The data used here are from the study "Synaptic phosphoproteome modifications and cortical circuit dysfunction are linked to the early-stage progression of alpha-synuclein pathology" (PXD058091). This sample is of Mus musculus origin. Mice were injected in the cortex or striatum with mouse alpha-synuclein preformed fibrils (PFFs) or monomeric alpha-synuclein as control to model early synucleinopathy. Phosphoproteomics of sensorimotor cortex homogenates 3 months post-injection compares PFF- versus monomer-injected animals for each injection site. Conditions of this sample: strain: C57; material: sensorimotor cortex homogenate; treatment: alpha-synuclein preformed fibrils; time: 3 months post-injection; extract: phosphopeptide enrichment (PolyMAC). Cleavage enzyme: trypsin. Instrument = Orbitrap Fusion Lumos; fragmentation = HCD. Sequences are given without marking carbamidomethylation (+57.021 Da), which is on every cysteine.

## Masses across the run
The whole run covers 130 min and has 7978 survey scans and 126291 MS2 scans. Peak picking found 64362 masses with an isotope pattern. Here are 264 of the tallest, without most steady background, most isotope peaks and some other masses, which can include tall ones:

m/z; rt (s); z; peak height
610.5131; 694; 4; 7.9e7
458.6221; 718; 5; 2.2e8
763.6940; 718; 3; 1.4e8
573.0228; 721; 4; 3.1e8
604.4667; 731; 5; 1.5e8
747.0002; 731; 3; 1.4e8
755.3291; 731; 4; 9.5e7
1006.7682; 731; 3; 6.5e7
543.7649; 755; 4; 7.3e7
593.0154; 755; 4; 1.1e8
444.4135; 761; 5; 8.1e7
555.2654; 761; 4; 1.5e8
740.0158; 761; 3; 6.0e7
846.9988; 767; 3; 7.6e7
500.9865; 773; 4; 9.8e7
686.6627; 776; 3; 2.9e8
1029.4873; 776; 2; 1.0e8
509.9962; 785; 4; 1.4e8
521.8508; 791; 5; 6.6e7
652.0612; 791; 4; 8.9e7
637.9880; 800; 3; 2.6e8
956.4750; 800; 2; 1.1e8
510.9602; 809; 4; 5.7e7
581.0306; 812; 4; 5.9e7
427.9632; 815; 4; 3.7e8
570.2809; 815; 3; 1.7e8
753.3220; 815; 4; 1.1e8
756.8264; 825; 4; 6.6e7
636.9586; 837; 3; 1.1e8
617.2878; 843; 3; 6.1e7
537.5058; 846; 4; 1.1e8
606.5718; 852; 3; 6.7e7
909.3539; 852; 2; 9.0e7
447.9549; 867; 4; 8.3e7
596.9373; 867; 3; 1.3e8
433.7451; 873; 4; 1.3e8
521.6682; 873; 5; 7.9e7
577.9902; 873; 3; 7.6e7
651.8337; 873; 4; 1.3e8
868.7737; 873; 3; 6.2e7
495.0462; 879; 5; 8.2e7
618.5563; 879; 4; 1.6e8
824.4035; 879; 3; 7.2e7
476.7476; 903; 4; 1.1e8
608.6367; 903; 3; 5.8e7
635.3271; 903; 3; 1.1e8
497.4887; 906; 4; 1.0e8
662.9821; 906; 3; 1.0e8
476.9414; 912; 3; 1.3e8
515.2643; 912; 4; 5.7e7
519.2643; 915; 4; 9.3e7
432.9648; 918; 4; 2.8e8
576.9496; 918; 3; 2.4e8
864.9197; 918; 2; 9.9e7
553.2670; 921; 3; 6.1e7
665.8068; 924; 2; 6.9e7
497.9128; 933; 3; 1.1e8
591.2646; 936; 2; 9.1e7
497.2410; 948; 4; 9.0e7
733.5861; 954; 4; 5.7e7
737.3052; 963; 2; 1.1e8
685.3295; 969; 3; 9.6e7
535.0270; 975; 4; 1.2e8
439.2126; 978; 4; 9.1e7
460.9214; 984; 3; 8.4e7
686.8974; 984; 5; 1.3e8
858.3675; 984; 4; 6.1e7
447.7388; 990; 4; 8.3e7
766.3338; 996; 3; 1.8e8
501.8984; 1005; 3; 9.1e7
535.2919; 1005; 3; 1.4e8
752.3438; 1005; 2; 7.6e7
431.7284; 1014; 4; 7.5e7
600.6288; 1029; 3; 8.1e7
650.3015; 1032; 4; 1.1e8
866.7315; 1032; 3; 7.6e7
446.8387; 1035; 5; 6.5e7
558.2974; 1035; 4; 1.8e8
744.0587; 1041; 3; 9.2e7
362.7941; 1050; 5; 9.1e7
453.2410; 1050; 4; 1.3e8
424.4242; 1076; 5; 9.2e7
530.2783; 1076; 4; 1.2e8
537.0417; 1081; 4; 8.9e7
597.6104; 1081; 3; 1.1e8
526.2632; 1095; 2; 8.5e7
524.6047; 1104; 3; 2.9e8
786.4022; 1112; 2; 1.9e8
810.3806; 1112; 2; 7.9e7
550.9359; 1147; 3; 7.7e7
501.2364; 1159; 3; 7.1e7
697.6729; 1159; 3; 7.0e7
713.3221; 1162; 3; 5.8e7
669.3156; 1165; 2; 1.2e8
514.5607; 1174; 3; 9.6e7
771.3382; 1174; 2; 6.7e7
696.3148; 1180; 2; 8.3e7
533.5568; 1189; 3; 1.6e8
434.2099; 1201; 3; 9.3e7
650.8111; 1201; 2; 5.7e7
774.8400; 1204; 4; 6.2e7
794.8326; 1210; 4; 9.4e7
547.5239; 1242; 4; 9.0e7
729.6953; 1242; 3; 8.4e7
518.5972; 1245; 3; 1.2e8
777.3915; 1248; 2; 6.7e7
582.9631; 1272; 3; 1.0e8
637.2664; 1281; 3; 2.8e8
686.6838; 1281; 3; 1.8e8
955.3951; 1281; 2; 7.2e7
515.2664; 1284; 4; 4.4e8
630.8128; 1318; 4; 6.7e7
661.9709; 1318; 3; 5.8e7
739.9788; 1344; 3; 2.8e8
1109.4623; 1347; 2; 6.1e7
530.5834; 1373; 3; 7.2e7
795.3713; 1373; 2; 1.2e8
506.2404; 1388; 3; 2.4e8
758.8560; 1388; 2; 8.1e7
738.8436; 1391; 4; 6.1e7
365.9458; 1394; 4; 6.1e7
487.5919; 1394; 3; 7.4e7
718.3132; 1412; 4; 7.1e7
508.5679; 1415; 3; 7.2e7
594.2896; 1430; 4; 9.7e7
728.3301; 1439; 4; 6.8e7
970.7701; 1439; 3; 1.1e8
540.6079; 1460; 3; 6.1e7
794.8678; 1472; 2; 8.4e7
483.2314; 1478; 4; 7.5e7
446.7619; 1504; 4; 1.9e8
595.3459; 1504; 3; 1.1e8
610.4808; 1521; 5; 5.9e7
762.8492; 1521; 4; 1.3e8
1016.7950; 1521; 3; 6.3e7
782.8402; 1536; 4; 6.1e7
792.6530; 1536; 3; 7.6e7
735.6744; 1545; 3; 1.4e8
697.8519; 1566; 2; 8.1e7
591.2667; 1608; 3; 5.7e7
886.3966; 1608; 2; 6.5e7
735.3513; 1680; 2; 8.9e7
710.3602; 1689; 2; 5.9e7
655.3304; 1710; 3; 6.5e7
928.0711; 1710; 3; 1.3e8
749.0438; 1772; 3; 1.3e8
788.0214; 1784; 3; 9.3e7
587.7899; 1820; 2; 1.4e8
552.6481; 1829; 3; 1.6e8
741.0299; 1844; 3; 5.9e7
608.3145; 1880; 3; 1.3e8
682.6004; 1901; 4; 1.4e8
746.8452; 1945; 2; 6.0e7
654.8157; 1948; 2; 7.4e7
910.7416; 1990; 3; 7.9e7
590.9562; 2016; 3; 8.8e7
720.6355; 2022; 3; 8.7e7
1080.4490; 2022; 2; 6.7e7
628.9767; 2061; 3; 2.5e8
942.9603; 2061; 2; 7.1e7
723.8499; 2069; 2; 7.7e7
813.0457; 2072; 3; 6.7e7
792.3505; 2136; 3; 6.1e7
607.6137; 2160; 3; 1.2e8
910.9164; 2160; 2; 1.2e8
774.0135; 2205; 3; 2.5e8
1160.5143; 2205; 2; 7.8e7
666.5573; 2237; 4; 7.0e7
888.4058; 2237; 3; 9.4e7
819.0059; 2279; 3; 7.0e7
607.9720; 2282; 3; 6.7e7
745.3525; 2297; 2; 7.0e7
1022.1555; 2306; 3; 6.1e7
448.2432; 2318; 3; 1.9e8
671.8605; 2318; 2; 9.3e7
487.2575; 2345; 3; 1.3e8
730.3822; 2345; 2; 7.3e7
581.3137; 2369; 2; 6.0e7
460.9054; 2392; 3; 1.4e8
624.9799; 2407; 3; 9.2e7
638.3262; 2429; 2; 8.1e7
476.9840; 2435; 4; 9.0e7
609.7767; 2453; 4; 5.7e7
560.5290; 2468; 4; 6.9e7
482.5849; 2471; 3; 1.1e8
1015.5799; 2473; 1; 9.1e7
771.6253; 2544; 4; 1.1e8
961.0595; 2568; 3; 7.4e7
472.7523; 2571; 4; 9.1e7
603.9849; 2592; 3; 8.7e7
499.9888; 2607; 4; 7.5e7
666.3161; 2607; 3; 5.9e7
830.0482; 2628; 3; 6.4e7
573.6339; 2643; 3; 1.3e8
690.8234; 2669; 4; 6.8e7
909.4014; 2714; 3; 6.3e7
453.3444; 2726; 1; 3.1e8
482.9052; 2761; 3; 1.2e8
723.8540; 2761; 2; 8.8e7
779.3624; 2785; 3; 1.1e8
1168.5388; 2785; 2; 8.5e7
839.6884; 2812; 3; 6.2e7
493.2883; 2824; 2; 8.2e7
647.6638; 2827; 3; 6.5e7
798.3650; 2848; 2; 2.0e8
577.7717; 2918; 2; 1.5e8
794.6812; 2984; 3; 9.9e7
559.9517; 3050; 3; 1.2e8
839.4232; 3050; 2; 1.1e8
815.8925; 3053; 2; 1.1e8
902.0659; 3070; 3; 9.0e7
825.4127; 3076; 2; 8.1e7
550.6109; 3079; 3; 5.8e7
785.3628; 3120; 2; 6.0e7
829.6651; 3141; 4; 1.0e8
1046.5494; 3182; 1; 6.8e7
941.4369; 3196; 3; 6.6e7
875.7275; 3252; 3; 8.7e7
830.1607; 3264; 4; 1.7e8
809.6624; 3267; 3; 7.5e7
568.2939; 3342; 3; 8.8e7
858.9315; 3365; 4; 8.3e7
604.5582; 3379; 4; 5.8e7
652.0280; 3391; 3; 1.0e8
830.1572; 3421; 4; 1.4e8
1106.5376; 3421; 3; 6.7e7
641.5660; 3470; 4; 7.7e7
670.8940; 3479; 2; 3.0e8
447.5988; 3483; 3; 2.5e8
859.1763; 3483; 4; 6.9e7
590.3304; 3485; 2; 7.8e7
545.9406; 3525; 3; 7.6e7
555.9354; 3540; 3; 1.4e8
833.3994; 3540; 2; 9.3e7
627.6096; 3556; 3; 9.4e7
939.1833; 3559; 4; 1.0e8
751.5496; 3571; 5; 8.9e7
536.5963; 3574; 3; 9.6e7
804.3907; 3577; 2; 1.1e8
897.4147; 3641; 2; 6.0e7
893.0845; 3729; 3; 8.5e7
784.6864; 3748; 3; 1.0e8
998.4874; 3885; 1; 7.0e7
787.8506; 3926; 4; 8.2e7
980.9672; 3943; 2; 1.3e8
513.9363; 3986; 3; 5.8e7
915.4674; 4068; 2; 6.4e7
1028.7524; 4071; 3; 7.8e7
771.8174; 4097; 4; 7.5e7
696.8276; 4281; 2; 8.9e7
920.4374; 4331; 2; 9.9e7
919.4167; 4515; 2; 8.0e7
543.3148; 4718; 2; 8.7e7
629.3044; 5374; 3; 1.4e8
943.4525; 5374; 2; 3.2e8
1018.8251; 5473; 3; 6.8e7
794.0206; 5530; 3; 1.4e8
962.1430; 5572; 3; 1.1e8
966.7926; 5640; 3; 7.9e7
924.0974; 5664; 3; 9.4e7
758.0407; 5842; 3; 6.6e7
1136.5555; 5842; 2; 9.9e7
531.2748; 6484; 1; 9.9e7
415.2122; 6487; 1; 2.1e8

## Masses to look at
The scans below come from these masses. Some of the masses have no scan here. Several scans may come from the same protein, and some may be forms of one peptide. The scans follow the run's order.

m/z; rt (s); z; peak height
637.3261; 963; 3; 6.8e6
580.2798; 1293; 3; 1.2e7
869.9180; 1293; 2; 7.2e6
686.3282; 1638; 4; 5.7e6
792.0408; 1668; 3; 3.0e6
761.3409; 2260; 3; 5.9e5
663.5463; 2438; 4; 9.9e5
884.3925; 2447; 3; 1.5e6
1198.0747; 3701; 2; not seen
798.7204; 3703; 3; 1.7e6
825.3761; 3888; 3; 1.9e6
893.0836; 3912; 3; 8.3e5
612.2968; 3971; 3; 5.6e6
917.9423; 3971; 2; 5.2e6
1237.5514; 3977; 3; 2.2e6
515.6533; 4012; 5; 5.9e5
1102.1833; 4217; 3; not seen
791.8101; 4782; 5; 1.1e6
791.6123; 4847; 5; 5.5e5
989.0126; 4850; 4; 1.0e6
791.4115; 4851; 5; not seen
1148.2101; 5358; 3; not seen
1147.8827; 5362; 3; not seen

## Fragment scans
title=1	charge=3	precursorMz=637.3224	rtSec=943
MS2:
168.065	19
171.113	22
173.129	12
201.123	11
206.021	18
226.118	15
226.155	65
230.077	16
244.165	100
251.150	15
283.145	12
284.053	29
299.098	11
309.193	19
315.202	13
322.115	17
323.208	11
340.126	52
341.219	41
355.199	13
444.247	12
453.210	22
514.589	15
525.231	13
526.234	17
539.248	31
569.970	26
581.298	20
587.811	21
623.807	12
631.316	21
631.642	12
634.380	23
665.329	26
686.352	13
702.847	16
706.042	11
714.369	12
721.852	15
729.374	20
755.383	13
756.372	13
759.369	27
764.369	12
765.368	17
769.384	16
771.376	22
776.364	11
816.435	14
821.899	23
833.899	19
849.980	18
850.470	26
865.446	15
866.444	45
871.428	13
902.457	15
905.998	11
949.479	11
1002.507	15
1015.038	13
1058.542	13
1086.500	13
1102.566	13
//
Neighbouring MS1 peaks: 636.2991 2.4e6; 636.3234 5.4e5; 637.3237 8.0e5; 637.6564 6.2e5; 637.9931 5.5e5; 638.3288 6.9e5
Annotation:
ion	m/z
y2	244.165
y2-H2O	226.155
b3	340.126
b10-NH3(2+)	539.248
y15(3+)	569.970
y12(2+)	665.329
b4	453.210
prec-H2O(3+)	631.316
b5	581.298
y13(2+)	729.374
b15(2+)	833.899
b3-H2O	322.115
b14(2+)	769.384
y9	1002.507
y7	816.435
y3-H2O	355.199
prec-NH3(3+)	631.642
y8(2+)	444.247
Proposed peptide: SDHLKPTEDASKEVEPK
Chance of being right: 99%
Also possible: n/a
Source protein: Testis-expressed protein 2 (Tex2, Q6ZPJ0)

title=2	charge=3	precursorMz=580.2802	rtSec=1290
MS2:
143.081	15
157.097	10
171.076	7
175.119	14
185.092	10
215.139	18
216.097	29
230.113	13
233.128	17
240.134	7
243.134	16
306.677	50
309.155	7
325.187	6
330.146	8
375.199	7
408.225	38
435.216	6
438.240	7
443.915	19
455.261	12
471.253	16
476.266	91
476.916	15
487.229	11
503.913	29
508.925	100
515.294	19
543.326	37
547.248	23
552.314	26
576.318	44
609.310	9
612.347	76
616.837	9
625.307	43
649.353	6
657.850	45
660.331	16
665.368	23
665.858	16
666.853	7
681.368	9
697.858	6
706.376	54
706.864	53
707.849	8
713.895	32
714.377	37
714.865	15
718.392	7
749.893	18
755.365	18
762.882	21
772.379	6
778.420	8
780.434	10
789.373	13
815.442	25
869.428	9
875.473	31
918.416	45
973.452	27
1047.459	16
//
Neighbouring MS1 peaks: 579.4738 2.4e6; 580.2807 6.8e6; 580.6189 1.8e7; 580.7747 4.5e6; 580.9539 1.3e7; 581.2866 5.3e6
Annotation:
ion	m/z
y6-H3PO4	612.347
y13-H3PO4(2+)	706.376
y6-H3PO4(2+)	306.677
y12-H3PO4(2+)	657.850
y11-H3PO4(2+)	576.318
y11(2+)	625.307
y5	543.326
y13(3+)	503.913
y13(2+)	755.365
y14-H3PO4(2+)	749.893
b2	143.081
y1	175.119
b3	230.113
y8-H3PO4	780.434
b4-H2O	309.155
Proposed peptide: AASPYSQRPAS[Phospho]PTAVR
Chance of being right: 99%
Also possible: n/a
Source protein: Plakophilin-4 (Pkp4, Q68FH0)
Probably co-isolated: IEEELGDEAR [z=2] - b2 243.134, y3 375.199, y5 547.248, y6 660.331, y7 789.373, y8 918.416, y9 1047.459

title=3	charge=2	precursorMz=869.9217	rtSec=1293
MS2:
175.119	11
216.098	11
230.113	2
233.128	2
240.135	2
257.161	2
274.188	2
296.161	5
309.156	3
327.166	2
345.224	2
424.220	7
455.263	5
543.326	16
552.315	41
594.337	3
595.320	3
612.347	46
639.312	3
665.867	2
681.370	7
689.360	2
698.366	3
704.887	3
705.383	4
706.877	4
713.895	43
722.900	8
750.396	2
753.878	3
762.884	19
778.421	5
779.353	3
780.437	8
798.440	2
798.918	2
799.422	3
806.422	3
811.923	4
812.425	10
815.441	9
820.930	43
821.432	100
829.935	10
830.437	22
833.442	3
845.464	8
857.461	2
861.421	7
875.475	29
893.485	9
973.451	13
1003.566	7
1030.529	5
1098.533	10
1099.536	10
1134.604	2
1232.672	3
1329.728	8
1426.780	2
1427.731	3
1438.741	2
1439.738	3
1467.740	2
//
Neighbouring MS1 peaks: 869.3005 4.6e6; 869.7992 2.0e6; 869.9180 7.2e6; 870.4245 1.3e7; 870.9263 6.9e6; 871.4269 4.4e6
Same neutral mass as scan 2, at another charge and at about the same time. Shared peaks include scan 2's b3, y1 and y5.
Annotation:
ion	m/z
y6-H3PO4	612.347
prec-H3PO4(2+)	820.930
y5	543.326
y1	175.119
b11-H3PO4+i	1099.536
b11-H3PO4	1098.533
y8-H3PO4	780.437
b8	861.421
b4-H2O	309.156
y2-NH3	257.161
b3	230.113
y2	274.188
y3	345.224
b4	327.166
Proposed peptide: AASPYSQRPAS[Phospho]PTAVR
Chance of being right: 99%
Also possible: n/a
Source protein: Plakophilin-4 (Pkp4, Q68FH0)

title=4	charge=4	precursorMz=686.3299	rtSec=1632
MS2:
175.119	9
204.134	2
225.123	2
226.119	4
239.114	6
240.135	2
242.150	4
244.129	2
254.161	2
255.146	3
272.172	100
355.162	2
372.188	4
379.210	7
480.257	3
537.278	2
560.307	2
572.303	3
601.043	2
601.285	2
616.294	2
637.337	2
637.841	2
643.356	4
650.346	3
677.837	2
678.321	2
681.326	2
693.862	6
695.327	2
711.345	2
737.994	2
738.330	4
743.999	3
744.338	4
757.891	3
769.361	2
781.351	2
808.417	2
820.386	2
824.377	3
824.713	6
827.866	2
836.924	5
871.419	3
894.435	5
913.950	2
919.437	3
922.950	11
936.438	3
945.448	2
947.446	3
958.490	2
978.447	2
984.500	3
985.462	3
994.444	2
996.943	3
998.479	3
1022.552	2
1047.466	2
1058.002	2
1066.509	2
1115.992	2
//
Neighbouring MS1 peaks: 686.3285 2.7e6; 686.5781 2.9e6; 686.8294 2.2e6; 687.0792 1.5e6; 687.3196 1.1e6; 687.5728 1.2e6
Annotation:
ion	m/z
y2	272.172
y1	175.119
b3	379.210
b23(3+)+i	824.713
int(HT)	239.114
y5	643.356
int(GPA)	226.119
int(QKD)	372.188
b2	242.150
y2-NH3	255.146
b23(3+)	824.377
b4	480.257
y2-H2O	254.161
b14-H3PO4(2+)	695.327
b2-NH3	225.123
b5	537.278
y8	958.490
int(KD)	244.129
Proposed peptide: LQHTGPADDGATRS[Phospho]PSIDSIQKDPR
Chance of being right: 75%
Also possible: LQHTGPADDGAT[Phospho]RSPSIDSIQKDPR (10%); LQHTGPADDGATRSPS[Phospho]IDSIQKDPR (5%)
The peaks do not settle the modification site.
Source protein: Plakophilin-4 (Pkp4, Q68FH0)

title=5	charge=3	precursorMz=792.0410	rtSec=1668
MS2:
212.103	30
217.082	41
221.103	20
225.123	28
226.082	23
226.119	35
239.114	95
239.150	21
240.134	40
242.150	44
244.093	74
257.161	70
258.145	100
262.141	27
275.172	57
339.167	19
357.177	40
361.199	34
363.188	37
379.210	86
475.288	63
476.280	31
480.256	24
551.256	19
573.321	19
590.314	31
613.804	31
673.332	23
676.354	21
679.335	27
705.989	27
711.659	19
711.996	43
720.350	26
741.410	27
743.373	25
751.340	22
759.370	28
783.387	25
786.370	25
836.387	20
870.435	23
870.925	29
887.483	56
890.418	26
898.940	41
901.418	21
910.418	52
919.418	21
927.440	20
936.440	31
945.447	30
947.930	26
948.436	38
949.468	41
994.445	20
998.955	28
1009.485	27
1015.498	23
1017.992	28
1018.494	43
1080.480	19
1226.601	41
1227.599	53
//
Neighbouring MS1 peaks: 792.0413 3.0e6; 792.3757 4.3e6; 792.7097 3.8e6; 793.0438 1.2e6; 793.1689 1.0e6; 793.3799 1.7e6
Annotation:
ion	m/z
y2-NH3	258.145
b3	379.210
int(DGA)	244.093
y2-H2O	257.161
y4	475.288
y2	275.172
y8	887.483
y17-H2O(2+)	910.418
b2	242.150
y20(3+)+i	711.996
y20-H3PO4(2+)+i	1018.494
y18-H3PO4(2+)	898.940
y19-H3PO4(2+)	949.468
y18(2+)+i	948.436
int(GPA)	226.119
b3-H2O	361.199
y5	590.314
y20-H3PO4(2+)	1017.992
b2-NH3	225.123
y13(2+)	720.350
y18(2+)	947.930
prec-NH3(3+)	786.370
b4	480.256
y17-H3PO4(2+)	870.435
y17(2+)	919.418
b18-H3PO4(2+)	901.418
y20(3+)	711.659
Proposed peptide: LQHTGPADDGATRS[Phospho]PSIDSIQK
Chance of being right: 75%
Also possible: LQHTGPADDGAT[Phospho]RSPSIDSIQK (10%)
The peaks do not settle the modification site.
Source protein: Plakophilin-4 (Pkp4, Q68FH0)

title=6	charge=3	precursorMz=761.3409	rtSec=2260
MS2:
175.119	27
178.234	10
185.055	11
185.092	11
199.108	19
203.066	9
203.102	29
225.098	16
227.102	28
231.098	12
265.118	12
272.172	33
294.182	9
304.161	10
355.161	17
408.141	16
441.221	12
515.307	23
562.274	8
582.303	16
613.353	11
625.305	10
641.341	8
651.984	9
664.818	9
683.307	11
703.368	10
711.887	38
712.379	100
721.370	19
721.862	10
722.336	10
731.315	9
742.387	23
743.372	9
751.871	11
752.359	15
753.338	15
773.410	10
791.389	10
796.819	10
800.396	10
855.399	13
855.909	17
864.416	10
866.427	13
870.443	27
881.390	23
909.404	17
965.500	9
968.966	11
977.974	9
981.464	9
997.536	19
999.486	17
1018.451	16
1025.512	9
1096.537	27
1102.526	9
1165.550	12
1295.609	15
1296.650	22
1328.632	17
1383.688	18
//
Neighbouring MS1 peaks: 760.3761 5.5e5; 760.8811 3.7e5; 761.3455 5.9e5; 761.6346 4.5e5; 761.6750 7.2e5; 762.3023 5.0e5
Annotation:
ion	m/z
a2	203.102
y9	1096.537
y1	175.119
y7	870.443
y6	742.387
int(PEQ)	355.161
y8	999.486
y11-H3PO4	1328.632
y3	441.221
y10-H3PO4	1165.550
b2	231.098
y14-H3PO4(2+)	800.396
y2	304.161
y15-H3PO4(2+)	864.416
y11-H3PO4(2+)	664.818
y5	641.341
Proposed peptide: TEPEQGTLYS[Phospho]PEQTSLHER
Chance of being right: 99%
Also possible: n/a
Source protein: a variant or close relative of Plakophilin-4 (Pkp4, Q68FH0)

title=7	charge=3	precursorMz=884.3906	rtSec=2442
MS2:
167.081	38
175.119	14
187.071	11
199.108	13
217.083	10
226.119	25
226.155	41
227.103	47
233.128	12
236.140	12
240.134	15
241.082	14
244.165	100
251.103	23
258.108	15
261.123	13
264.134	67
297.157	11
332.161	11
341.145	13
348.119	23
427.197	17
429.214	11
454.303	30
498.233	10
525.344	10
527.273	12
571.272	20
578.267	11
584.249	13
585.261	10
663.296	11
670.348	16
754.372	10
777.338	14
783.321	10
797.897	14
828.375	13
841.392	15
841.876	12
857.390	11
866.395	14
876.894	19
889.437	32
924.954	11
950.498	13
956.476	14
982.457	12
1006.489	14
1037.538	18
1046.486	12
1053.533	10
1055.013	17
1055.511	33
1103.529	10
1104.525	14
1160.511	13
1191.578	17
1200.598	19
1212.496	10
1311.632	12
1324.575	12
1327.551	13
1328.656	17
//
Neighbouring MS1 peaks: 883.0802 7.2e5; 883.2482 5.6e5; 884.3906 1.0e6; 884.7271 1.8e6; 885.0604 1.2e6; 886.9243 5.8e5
Annotation:
ion	m/z
y2	244.165
y2-H2O	226.155
y19(2+)+i	1055.511
y16(2+)	889.437
y4	454.303
a2	251.103
b3-H3PO4	348.119
y11	1200.598
y10	1037.538
y12	1328.656
y19(2+)	1055.013
y18(2+)	1006.489
y9	950.498
y12-NH3	1311.632
y19-NH3(2+)	1046.486
y17(2+)	924.954
int(PYA)	332.161
int(PSHQQ)	578.267
int(PPYA)	429.214
y5	525.344
y20(2+)	1103.529
Proposed peptide: DYS[Phospho]PPYAPSHQQYSSSHNAPLPK
Chance of being right: 98%
Also possible: n/a
Source protein: Zinc finger CCCH domain-containing protein 4 (Zc3h4, Q6ZPZ3)

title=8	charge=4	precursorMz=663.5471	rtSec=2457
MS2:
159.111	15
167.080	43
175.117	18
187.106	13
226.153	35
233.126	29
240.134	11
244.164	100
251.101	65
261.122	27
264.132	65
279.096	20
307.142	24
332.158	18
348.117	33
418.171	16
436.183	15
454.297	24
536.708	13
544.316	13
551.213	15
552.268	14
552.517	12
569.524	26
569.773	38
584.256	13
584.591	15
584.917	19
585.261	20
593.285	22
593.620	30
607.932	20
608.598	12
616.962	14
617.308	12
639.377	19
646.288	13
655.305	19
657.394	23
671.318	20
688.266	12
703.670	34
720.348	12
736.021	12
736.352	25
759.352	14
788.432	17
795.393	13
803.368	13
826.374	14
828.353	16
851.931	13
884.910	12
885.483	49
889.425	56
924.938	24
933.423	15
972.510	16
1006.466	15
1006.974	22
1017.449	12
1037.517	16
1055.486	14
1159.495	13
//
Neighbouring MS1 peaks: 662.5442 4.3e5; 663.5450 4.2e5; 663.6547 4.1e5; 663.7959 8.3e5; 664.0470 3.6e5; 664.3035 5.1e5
Same neutral mass as scan 7, in a different charge state and at about the same time. Recurring here: scan 7's y2, y4, y10, y16(2+), y17(2+) and y18(2+).
Annotation:
ion	m/z
y2	244.164
a2	251.101
y16(2+)	889.425
y2-H2O	226.153
y19(3+)	703.670
b3-H3PO4	348.117
y16(3+)+i	593.620
y20(3+)+i	736.352
y4	454.297
y17(2+)	924.938
y16(3+)	593.285
y18(2+)+i	1006.974
b2	279.096
y18(3+)	671.318
y6	639.377
int(PYA)	332.158
y10	1037.517
y18(2+)	1006.466
y17(3+)	616.962
y20(4+)	552.268
y20(3+)	736.021
y13-NH3(2+)	720.348
y20(4+)+i	552.517
Proposed peptide: DYS[Phospho]PPYAPSHQQYSSSHNAPLPK
Chance of being right: 80%
Also possible: DYSPPY[Phospho]APSHQQYSSSHNAPLPK (10%)
The peaks do not settle the modification site.
Source protein: Zinc finger CCCH domain-containing protein 4 (Zc3h4, Q6ZPZ3)
Probably co-isolated: GKEDEGEEAASPMLQIQR [z=3] - y1 175.117, y4 544.316, y5 657.394, y6 788.432, y7 885.483

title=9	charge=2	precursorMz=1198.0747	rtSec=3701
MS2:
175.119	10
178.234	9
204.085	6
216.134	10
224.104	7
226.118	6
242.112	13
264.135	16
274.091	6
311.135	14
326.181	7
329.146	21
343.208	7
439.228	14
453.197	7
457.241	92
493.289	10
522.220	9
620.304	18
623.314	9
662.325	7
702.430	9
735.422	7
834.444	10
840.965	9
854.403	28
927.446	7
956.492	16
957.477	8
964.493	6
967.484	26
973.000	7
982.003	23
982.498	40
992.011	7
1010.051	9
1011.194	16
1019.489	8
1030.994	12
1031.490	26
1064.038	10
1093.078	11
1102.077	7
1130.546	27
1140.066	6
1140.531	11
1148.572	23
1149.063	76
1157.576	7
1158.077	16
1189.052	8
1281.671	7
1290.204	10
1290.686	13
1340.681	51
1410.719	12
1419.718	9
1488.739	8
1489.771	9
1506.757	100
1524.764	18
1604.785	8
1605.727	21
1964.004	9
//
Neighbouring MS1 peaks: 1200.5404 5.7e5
Annotation:
ion	m/z
y14-H3PO4	1506.757
int(PGSSK)	457.241
y12	1340.681
y19-H3PO4(2+)+i	982.498
y8	854.403
y10	1130.546
y19(2+)+i	1031.490
y9	967.484
y19-H3PO4(2+)	982.003
prec-H3PO4(2+)	1148.572
int(PGSS)	329.146
b10-H3PO4	956.492
int(PGS)	242.112
y19(2+)	1030.994
y1	175.119
prec-NH3(2+)	1189.052
y3-NH3	326.181
int(PGS-H2O)	224.104
b7	662.325
y3	343.208
Proposed peptide: GLYPGSSKPS[Phospho]PIYISSYSSPAR picked at isotope +1
Chance of being right: 80%
Also possible: GLYPGSS[Phospho]KPSPIYISSYSSPAR picked at isotope +1 (5%)
The peaks do not settle the modification site.
Source protein: Plakophilin-4 (Pkp4, Q68FH0)

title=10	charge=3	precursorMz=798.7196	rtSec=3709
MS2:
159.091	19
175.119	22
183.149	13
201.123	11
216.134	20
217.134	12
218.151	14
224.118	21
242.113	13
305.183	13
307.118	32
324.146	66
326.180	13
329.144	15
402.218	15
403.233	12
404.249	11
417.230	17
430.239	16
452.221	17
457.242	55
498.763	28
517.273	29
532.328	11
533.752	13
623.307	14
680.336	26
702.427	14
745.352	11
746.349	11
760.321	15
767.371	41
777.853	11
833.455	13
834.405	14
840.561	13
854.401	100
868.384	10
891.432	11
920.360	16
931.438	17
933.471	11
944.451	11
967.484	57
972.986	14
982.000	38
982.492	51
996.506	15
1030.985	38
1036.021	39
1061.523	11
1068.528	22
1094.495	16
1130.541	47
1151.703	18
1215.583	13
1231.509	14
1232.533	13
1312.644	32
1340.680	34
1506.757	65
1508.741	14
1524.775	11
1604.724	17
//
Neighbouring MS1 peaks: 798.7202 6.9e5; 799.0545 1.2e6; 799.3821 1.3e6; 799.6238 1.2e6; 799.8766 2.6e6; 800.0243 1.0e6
Annotation:
ion	m/z
y8	854.401
y14-H3PO4	1506.757
y9	967.484
int(PGSSK)	457.242
y10	1130.541
y7	767.371
y19-H3PO4(2+)	982.000
y19(2+)	1030.985
y12	1340.680
y5	517.273
y6	680.336
y1	175.119
y14	1604.724
y4	430.239
int(PGSS)	329.144
y3-NH3	326.180
int(PGS)	242.113
b21-H3PO4(2+)	1061.523
y18-H3PO4(2+)	933.471
Proposed peptide: GLYPGSSKPS[Phospho]PIYISSYSSPAR
Chance of being right: 75%
Also possible: GLYPGSS[Phospho]KPSPIYISSYSSPAR (10%); GLYPGS[Phospho]SKPSPIYISSYSSPAR (10%)
The peaks do not settle the modification site.
Source protein: Plakophilin-4 (Pkp4, Q68FH0)

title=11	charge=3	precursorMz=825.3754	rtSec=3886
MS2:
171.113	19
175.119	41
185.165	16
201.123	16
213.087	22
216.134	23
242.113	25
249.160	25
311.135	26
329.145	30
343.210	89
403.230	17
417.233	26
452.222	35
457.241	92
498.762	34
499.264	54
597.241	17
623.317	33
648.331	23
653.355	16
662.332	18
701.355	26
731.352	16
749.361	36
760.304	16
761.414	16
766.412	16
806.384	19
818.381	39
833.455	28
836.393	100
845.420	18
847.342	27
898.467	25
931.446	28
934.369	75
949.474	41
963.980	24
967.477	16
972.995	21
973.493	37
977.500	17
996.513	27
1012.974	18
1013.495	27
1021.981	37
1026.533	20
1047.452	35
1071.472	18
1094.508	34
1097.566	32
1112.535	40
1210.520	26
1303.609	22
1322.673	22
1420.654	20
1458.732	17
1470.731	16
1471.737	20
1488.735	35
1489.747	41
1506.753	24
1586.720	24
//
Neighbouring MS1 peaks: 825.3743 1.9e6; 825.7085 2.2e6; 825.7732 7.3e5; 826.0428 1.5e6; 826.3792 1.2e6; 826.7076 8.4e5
Annotation:
ion	m/z
y8-H3PO4	836.393
int(PGSSK)	457.241
y3	343.210
y8	934.369
y5-H3PO4	499.264
y1	175.119
y9-H3PO4	949.474
y10-H3PO4	1112.535
y19-H3PO4(2+)	1021.981
y7-H3PO4	749.361
y9	1047.452
int(PGSS)	329.145
y7	847.342
y10	1210.520
int(PGS)	242.113
y14-H3PO4	1586.720
y12-H3PO4	1322.673
y12	1420.654
b2	171.113
y6-H3PO4	662.332
y5	597.241
y6	760.304
Proposed peptide: GLYPGSSKPS[Phospho]PIYISSYSS[Phospho]PAR
Chance of being right: 55%
Also possible: GLYPGS[Phospho]SKPSPIYISSYSS[Phospho]PAR (15%); GLYPGSS[Phospho]KPSPIYISSYSS[Phospho]PAR (15%); GLYPGSSKPS[Phospho]PIYISSYS[Phospho]SPAR (5%)
The peaks do not settle the modification site.
Source protein: Plakophilin-4 (Pkp4, Q68FH0)

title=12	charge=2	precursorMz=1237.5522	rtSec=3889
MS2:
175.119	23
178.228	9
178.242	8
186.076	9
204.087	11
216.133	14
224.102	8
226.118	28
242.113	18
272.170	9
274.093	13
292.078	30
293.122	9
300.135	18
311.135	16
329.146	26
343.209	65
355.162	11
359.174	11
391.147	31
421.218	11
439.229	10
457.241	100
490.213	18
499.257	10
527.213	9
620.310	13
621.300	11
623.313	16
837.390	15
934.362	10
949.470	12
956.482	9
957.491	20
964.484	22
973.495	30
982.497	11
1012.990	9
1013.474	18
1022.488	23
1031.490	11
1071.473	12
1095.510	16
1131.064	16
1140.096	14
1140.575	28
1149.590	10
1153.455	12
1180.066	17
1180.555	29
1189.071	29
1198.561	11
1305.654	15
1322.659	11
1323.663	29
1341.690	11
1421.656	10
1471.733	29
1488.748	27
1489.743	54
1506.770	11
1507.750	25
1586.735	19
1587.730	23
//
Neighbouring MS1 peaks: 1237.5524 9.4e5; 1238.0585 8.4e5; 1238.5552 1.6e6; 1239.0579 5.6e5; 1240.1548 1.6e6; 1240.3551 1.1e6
Annotation:
ion	m/z
y3	343.209
y1	175.119
y14-H3PO4+i	1587.730
y14-H3PO4	1586.735
y9-H3PO4	949.470
y12-H3PO4	1322.659
y8	934.362
y5-H3PO4	499.257
b10-H3PO4	956.482
Proposed peptide: GLYPGSSKPS[Phospho]PIYISSYSS[Phospho]PAR
Chance of being right: 55%
Also possible: GLYPGSS[Phospho]KPSPIYISSYSS[Phospho]PAR (15%)
The peaks do not settle the modification site.
Source protein: Plakophilin-4 (Pkp4, Q68FH0), if the peptide is right

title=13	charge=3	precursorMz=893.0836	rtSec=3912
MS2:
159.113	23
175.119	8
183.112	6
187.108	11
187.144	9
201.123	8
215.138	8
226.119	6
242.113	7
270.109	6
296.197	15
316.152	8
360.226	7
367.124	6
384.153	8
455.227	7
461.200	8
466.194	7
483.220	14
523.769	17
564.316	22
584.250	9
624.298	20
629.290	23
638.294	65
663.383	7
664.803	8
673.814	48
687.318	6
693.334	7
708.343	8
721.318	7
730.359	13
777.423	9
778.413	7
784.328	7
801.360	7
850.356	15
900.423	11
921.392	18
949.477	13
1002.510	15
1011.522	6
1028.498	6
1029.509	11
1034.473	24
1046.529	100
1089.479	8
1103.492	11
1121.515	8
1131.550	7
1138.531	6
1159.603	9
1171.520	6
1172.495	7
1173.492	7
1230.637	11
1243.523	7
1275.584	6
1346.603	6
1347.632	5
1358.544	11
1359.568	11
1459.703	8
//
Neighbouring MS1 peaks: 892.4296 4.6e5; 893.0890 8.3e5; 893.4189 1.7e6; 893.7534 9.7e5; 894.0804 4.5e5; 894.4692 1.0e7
Annotation: no ion series assigned
Proposed peptide: not identified

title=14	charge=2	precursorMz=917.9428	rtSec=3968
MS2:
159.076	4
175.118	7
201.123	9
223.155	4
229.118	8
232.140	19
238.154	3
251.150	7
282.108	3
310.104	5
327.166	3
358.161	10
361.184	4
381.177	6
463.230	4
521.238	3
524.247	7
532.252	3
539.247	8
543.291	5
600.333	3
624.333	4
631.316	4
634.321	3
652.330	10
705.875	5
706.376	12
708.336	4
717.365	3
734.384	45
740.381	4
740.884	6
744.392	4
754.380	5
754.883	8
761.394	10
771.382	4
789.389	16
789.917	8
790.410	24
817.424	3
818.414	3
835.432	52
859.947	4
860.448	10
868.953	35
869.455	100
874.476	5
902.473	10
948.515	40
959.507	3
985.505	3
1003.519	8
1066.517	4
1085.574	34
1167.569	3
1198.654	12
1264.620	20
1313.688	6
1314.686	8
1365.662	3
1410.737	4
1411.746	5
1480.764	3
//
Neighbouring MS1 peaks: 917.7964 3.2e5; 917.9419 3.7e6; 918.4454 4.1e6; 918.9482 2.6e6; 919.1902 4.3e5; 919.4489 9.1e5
Annotation:
ion	m/z
y7	835.432
y6	734.384
y8	948.515
prec-H3PO4(2+)	868.953
y9	1085.574
y2	232.140
b8-H3PO4	789.389
y10	1198.654
b7-H3PO4	652.330
b9-H3PO4	902.473
int(DL-CO)	201.123
int(DL)	229.118
y11+i	1314.686
y14-H3PO4(2+)	789.917
b10-H3PO4	1003.519
b6-H3PO4	539.247
int(LH)	251.150
y4	524.247
y1	175.118
y13-H3PO4(2+)+i	740.884
y11	1313.688
y12+i	1411.746
y12(2+)	705.875
y9(2+)	543.291
y12	1410.737
int(PDLH)	463.230
int(LH-CO)	223.155
y13-H3PO4(2+)	740.381
b2	159.076
y3	361.184
y7-H2O	817.424
b4-H3PO4	327.166
Proposed peptide: SAVS[Phospho]PDLHITPIYEGR
Chance of being right: 99%
Also possible: n/a
Source protein: Plakophilin-4 (Pkp4, Q68FH0)

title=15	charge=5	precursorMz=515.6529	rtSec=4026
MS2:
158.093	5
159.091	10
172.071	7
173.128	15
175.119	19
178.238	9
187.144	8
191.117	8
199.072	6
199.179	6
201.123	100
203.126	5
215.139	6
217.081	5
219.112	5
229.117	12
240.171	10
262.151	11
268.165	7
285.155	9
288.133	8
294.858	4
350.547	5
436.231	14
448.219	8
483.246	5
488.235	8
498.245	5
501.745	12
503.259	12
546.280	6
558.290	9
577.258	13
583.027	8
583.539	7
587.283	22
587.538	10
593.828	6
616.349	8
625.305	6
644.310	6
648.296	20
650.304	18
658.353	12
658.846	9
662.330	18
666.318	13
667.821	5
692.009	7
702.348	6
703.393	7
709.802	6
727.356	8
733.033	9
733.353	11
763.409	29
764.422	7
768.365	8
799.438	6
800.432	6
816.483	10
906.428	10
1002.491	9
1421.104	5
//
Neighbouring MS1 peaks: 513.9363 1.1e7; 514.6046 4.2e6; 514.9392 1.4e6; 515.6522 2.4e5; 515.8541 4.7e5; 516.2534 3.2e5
Annotation:
ion	m/z
a2	201.123
b7	763.409
y6	648.296
y1	175.119
y17(3+)	650.304
y5	577.258
y9(2+)	501.745
b2	229.117
y2	262.151
y16(2+)	906.428
int(LGN)	285.155
y10(2+)	558.290
y9	1002.491
y4	448.219
int(GN)	172.071
int(ES-H2O)	199.072
y1-NH3	158.093
int(ES)	217.081
Proposed peptide: DLGNIIHNLCGHDLPEKAEGESR
Chance of being right: 90%
Also possible: n/a
Source protein: Phosphoinositide 3-kinase regulatory subunit 4 (Pik3r4, Q8VD65)

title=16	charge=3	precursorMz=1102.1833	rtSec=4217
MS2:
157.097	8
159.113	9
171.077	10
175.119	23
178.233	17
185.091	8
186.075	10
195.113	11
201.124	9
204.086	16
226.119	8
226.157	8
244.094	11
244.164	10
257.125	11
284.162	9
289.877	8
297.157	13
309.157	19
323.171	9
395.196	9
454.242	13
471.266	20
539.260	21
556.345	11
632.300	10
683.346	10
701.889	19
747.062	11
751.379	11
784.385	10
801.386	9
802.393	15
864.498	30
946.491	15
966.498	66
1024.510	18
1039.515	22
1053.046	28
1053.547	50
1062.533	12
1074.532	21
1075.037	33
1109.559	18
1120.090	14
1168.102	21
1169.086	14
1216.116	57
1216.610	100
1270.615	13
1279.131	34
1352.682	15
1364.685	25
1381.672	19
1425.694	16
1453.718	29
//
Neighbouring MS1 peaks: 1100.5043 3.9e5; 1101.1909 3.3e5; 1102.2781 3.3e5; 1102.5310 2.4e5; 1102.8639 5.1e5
Annotation:
ion	m/z
y23(2+)+i	1216.610
y18(2+)	966.498
y23(2+)	1216.116
y25-H3PO4(2+)	1279.131
y20(2+)+i	1075.037
y13	1364.685
y1	175.119
y20(2+)	1074.532
y4	471.266
y10	1109.559
y26-H3PO4(2+)	1352.682
y9	946.491
int(PAQ)	297.157
y4-NH3	454.242
b2-H2O	171.077
b7-H2O	632.300
b3-H2O	284.162
Proposed peptide: TSLGSGFGS[Phospho]PSVTDSRPLNPSAYSSSTLPAQR
Chance of being right: 80%
Also possible: n/a
Source protein: Plakophilin-4 (Pkp4, Q68FH0), if the peptide is right

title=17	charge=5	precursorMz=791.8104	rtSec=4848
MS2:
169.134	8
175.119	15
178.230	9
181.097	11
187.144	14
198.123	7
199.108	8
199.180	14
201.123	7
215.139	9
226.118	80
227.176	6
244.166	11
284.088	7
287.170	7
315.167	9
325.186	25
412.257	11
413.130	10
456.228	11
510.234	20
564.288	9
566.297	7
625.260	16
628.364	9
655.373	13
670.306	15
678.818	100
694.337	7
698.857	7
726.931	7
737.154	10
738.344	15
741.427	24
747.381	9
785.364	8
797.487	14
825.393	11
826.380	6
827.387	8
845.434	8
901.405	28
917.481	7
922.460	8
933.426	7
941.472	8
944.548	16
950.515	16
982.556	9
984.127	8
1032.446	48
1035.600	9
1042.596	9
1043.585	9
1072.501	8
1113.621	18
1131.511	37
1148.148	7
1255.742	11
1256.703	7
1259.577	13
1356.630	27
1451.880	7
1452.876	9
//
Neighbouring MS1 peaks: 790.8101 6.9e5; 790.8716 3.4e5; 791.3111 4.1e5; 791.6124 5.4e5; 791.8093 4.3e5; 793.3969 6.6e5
Annotation:
ion	m/z
b3-H2O	226.118
y9	944.548
y8	797.487
y4	412.257
y12	1255.742
y2	244.166
b4	315.167
y12(2+)	628.364
y14+i	1452.876
y20(2+)	1035.600
y14	1451.880
y22(2+)	1148.148
b7-H3PO4	566.297
a4	287.170
Proposed peptide: ATAAPT[Phospho]AASSTPPPEGATPQPGVHN[Deamidated]LPVPTLFGTVKPAPK picked at isotope +1
Chance of being right: 65%
Also possible: ATAAPTAASST[Phospho]PPPEGATPQPGVHNLPVPTLFGTVKPAPK picked at isotope +2 (10%); ATAAPTAASSTPPPEGAT[Phospho]PQPGVHNLPVPTLFGTVKPAPK picked at isotope +2 (5%)
Source protein: Zinc finger CCCH domain-containing protein 4 (Zc3h4, Q6ZPZ3), if the peptide is right

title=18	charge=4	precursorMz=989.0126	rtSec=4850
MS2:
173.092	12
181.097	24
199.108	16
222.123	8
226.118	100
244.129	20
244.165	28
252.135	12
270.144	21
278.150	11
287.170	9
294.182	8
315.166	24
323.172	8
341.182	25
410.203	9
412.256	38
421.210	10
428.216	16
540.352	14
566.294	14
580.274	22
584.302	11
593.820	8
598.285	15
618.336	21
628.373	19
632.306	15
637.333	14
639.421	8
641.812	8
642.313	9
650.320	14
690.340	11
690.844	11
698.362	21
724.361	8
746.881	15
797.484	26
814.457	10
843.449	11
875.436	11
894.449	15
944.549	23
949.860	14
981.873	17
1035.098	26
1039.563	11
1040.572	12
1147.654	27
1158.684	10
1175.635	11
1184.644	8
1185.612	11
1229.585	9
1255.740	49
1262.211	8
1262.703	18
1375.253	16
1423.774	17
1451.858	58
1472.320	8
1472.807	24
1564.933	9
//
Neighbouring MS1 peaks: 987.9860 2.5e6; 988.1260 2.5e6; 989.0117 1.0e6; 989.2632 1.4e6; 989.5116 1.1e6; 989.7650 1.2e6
Annotation:
ion	m/z
b3-H2O	226.118
y14	1451.858
y12	1255.740
y4	412.256
y2	244.165
y22(2+)	1147.654
y20(2+)	1035.098
y8	797.484
int(TAAP)	341.182
int(PT-H2O)	181.097
b4	315.166
y9	944.549
int(PGVHNL)	618.336
int(APT)	270.144
b3	244.129
y12(2+)	628.373
y25(2+)+i	1262.703
y29(3+)	981.873
y28(2+)	1423.774
y27(2+)	1375.253
int(PT)	199.108
int(PTAAS)	428.216
y5	540.352
b8-H2O	637.333
b7-H2O	566.294
b2	173.092
int(APT-H2O)	252.135
b7	584.302
int(PPPE)	421.210
y11	1158.684
a4	287.170
y15	1564.933
b9-H2O	724.361
int(PQP)	323.172
int(PVP)	294.182
y6	639.421
y29(2+)	1472.320
y25(2+)	1262.211
Proposed peptide: ATAAPTAASST[Phospho]PPPEGATPQPGVHNLPVPTLFGTVKPAPK
Chance of being right: 60%
Also possible: ATAAPTAASS[Phospho]TPPPEGATPQPGVHNLPVPTLFGTVKPAPK (15%); ATAAPTAAS[Phospho]STPPPEGATPQPGVHNLPVPTLFGTVKPAPK (15%)
The peaks do not settle the modification site.
Source protein: Zinc finger CCCH domain-containing protein 4 (Zc3h4, Q6ZPZ3)

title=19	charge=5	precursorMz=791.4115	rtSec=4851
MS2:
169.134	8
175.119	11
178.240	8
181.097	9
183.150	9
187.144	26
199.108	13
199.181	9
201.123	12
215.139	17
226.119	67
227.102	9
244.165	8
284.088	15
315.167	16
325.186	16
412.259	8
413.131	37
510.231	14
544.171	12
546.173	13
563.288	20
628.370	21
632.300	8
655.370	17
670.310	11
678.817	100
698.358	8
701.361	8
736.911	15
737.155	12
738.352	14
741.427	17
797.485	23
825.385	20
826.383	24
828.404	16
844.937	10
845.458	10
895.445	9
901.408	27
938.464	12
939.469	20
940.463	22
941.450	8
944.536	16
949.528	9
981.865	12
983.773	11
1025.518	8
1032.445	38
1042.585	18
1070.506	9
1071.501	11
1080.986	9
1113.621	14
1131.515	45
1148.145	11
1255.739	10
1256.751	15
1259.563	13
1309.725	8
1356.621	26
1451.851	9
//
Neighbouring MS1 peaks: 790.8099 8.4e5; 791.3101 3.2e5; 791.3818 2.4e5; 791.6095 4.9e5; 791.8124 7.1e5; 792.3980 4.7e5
Annotation:
ion	m/z
b3-H2O	226.119
y8	797.485
y12(2+)	628.370
b4	315.167
y29(3+)	981.865
y12	1255.739
y28(3+)	949.528
y14	1451.851
y2	244.165
y4	412.259
Proposed peptide: ATAAPTAASST[Phospho]PPPEGATPQPGVHNLPVPTLFGTVKPAPK
Chance of being right: 20%
Also possible: ATAAPTAAS[Phospho]STPPPEGATPQPGVHNLPVPTLFGTVKPAPK (10%); ATAAPTAASSTPPPEGAT[Phospho]PQPGVHNLPVPTLFGTVKPAPK (10%); ATAAPTAASS[Phospho]TPPPEGATPQPGVHNLPVPTLFGTVKPAPK (10%)
The peaks do not settle the modification site.
Source protein: Zinc finger CCCH domain-containing protein 4 (Zc3h4, Q6ZPZ3), if the peptide is right
Probably co-isolated: LLPQVMYLDGYDR [z=2] - y1 175.119, y4 510.231, b7 845.458, y7 901.408, y8 1032.445, y9 1131.515, y10 1259.563, y11 1356.621

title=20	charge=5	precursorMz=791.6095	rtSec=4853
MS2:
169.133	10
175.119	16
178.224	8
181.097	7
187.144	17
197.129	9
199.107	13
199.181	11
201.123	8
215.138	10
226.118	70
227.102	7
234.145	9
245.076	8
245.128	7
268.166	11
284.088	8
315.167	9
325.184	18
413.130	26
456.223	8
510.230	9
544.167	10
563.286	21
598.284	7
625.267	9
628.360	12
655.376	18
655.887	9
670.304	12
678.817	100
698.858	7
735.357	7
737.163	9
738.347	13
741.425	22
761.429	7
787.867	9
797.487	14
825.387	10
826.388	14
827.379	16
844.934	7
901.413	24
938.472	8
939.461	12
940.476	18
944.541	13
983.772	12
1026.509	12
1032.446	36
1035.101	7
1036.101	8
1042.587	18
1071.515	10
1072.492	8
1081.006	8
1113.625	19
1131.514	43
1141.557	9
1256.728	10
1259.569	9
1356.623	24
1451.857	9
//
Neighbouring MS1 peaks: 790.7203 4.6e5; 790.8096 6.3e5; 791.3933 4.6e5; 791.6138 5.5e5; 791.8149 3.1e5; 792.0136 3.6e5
Annotation:
ion	m/z
b3-H2O	226.118
y8	797.487
y9	944.541
b4	315.167
y14	1451.857
y20(2+)	1035.101
Proposed peptide: ATAAPTAASST[Phospho]PPPEGATPQPGVHNLPVPTLFGTVKPAPK picked at isotope +1
Chance of being right: 20%
Also possible: ATAAPTAASSTPPPEGAT[Phospho]PQPGVHNLPVPTLFGTVKPAPK picked at isotope +1 (10%); ATAAPTAAS[Phospho]STPPPEGATPQPGVHNLPVPTLFGTVKPAPK picked at isotope +1 (10%); ATAAPTAASS[Phospho]TPPPEGATPQPGVHNLPVPTLFGTVKPAPK picked at isotope +1 (10%)
The peaks do not settle the modification site.
Source protein: Zinc finger CCCH domain-containing protein 4 (Zc3h4, Q6ZPZ3), if the peptide is right

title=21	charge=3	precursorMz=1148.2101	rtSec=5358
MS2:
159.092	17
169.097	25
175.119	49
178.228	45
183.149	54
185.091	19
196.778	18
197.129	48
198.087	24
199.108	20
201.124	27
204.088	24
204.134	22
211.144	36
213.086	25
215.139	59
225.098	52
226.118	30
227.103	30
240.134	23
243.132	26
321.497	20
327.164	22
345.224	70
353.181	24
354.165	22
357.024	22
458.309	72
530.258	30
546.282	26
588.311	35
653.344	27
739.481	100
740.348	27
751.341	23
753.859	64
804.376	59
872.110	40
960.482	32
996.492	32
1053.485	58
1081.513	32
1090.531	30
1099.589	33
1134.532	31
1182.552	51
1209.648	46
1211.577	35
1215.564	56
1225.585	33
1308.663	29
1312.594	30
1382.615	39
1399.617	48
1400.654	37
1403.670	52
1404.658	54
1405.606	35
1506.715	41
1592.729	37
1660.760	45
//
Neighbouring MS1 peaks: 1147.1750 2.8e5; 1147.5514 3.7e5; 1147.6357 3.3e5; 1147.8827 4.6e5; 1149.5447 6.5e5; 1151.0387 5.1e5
Annotation:
ion	m/z
y7	739.481
y4	458.309
y3	345.224
b10	1053.485
b2	225.098
y1	175.119
b13	1399.617
b15-NH3	1592.729
y13	1405.606
b12	1312.594
Proposed peptide: SHPSLSTTNQQMSPIIQSVGSTS[Phospho]SS[Phospho]PALLGIR picked at isotope +1
Chance of being right: 20%
Also possible: SHPSLSTTNQQMSPIIQSVGST[Phospho]SSS[Phospho]PALLGIR picked at isotope +1 (15%); SHPSLSTTNQQMSPIIQSVGSTSS[Phospho]S[Phospho]PALLGIR picked at isotope +1 (15%); SHPSLSTTNQQMSPIIQSVGS[Phospho]TSSS[Phospho]PALLGIR picked at isotope +1 (10%)
The peaks do not settle the modification site.
Source protein: Plakophilin-4 (Pkp4, Q68FH0), if the peptide is right

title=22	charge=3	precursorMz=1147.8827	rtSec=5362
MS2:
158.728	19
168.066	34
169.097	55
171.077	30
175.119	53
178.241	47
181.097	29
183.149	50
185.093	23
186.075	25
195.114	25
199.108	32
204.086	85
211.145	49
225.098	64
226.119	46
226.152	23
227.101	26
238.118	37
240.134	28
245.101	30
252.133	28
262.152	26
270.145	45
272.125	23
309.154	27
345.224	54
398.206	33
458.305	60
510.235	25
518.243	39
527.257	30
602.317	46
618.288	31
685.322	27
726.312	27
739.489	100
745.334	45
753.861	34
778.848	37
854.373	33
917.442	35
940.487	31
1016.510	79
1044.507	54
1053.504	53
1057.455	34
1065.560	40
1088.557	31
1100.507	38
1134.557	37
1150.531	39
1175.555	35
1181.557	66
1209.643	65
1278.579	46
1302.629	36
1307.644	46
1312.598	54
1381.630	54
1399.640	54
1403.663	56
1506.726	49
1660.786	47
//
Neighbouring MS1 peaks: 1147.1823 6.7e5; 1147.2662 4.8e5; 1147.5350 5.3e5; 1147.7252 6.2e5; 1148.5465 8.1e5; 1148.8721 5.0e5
Annotation:
ion	m/z
y7	739.489
y20-H3PO4(2+)	1016.510
b11	1181.557
b2	225.098
y4	458.305
y3	345.224
b13	1399.640
b13-H2O	1381.630
b12	1312.598
b10	1053.504
y1	175.119
y13-H3PO4	1307.644
b10-H2O(2+)	518.243
b17-NH3(2+)	917.442
b10(2+)	527.257
Proposed peptide: SHPSLSTTNQQMSPIIQSVGSTS[Phospho]SS[Phospho]PALLGIR
Chance of being right: 20%
Also possible: SHPSLSTTNQQMSPIIQSVGS[Phospho]TSSS[Phospho]PALLGIR (15%); SHPSLSTTNQQMSPIIQSVGST[Phospho]SSS[Phospho]PALLGIR (15%); SHPSLSTTNQQMSPIIQSVGSTSS[Phospho]S[Phospho]PALLGIR (15%)
The peaks do not settle the modification site.
Source protein: Plakophilin-4 (Pkp4, Q68FH0), if the peptide is right

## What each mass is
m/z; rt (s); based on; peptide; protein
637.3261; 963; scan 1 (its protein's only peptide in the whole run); SDHLKPTEDASKEVEPK; Tex2 (rests on one peptide)
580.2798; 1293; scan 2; AASPYSQRPAS[Phospho]PTAVR; Pkp4
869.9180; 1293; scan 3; AASPYSQRPAS[Phospho]PTAVR; Pkp4
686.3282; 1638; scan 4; LQHTGPADDGATRS[Phospho]PSIDSIQKDPR (site uncertain); Pkp4
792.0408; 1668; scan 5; LQHTGPADDGATRS[Phospho]PSIDSIQK (site uncertain); Pkp4
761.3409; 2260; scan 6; TEPEQGTLYS[Phospho]PEQTSLHER; a variant or close relative of Pkp4
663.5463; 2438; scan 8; DYS[Phospho]PPYAPSHQQYSSSHNAPLPK (site uncertain); Zc3h4
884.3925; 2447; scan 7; DYS[Phospho]PPYAPSHQQYSSSHNAPLPK; Zc3h4
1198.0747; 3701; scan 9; GLYPGSSKPS[Phospho]PIYISSYSSPAR picked at isotope +1 (site uncertain); Pkp4
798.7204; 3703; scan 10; GLYPGSSKPS[Phospho]PIYISSYSSPAR (site uncertain); Pkp4
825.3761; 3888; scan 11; GLYPGSSKPS[Phospho]PIYISSYSS[Phospho]PAR (site uncertain); Pkp4
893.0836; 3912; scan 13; unassigned; -
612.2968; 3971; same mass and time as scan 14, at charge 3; SAVS[Phospho]PDLHITPIYEGR; Pkp4
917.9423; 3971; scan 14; SAVS[Phospho]PDLHITPIYEGR; Pkp4
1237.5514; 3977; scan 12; GLYPGSSKPS[Phospho]PIYISSYSS[Phospho]PAR (uncertain); Pkp4, if the peptide is right
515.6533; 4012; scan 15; DLGNIIHNLCGHDLPEKAEGESR; Pik3r4
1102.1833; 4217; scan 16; TSLGSGFGS[Phospho]PSVTDSRPLNPSAYSSSTLPAQR (uncertain); Pkp4, if the peptide is right
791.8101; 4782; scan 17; ATAAPT[Phospho]AASSTPPPEGATPQPGVHN[Deamidated]LPVPTLFGTVKPAPK picked at isotope +1 (uncertain); Zc3h4, if the peptide is right
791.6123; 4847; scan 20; ATAAPTAASST[Phospho]PPPEGATPQPGVHNLPVPTLFGTVKPAPK picked at isotope +1 (only a guess); Zc3h4, if the peptide is right
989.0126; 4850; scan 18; ATAAPTAASST[Phospho]PPPEGATPQPGVHNLPVPTLFGTVKPAPK (site uncertain); Zc3h4
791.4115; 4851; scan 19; ATAAPTAASST[Phospho]PPPEGATPQPGVHNLPVPTLFGTVKPAPK (only a guess); Zc3h4, if the peptide is right
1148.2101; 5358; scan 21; SHPSLSTTNQQMSPIIQSVGSTS[Phospho]SS[Phospho]PALLGIR picked at isotope +1 (only a guess); Pkp4, if the peptide is right
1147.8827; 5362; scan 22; SHPSLSTTNQQMSPIIQSVGSTS[Phospho]SS[Phospho]PALLGIR (only a guess); Pkp4, if the peptide is right

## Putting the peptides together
- Scans 2, 3, 4, 5, 6, 9, 10, 11 and 14: 6 peptides of Plakophilin-4 (Pkp4, Q68FH0) or of its close relatives. Scans 12, 16, 21 and 22 may belong here too.
- Scans 7, 8 and 18: 2 peptides of Zinc finger CCCH domain-containing protein 4 (Zc3h4, Q6ZPZ3). These scans cover residues 157-179 and 1226-1265 of its 1304 residues. Scans 17, 19 and 20 may belong here too.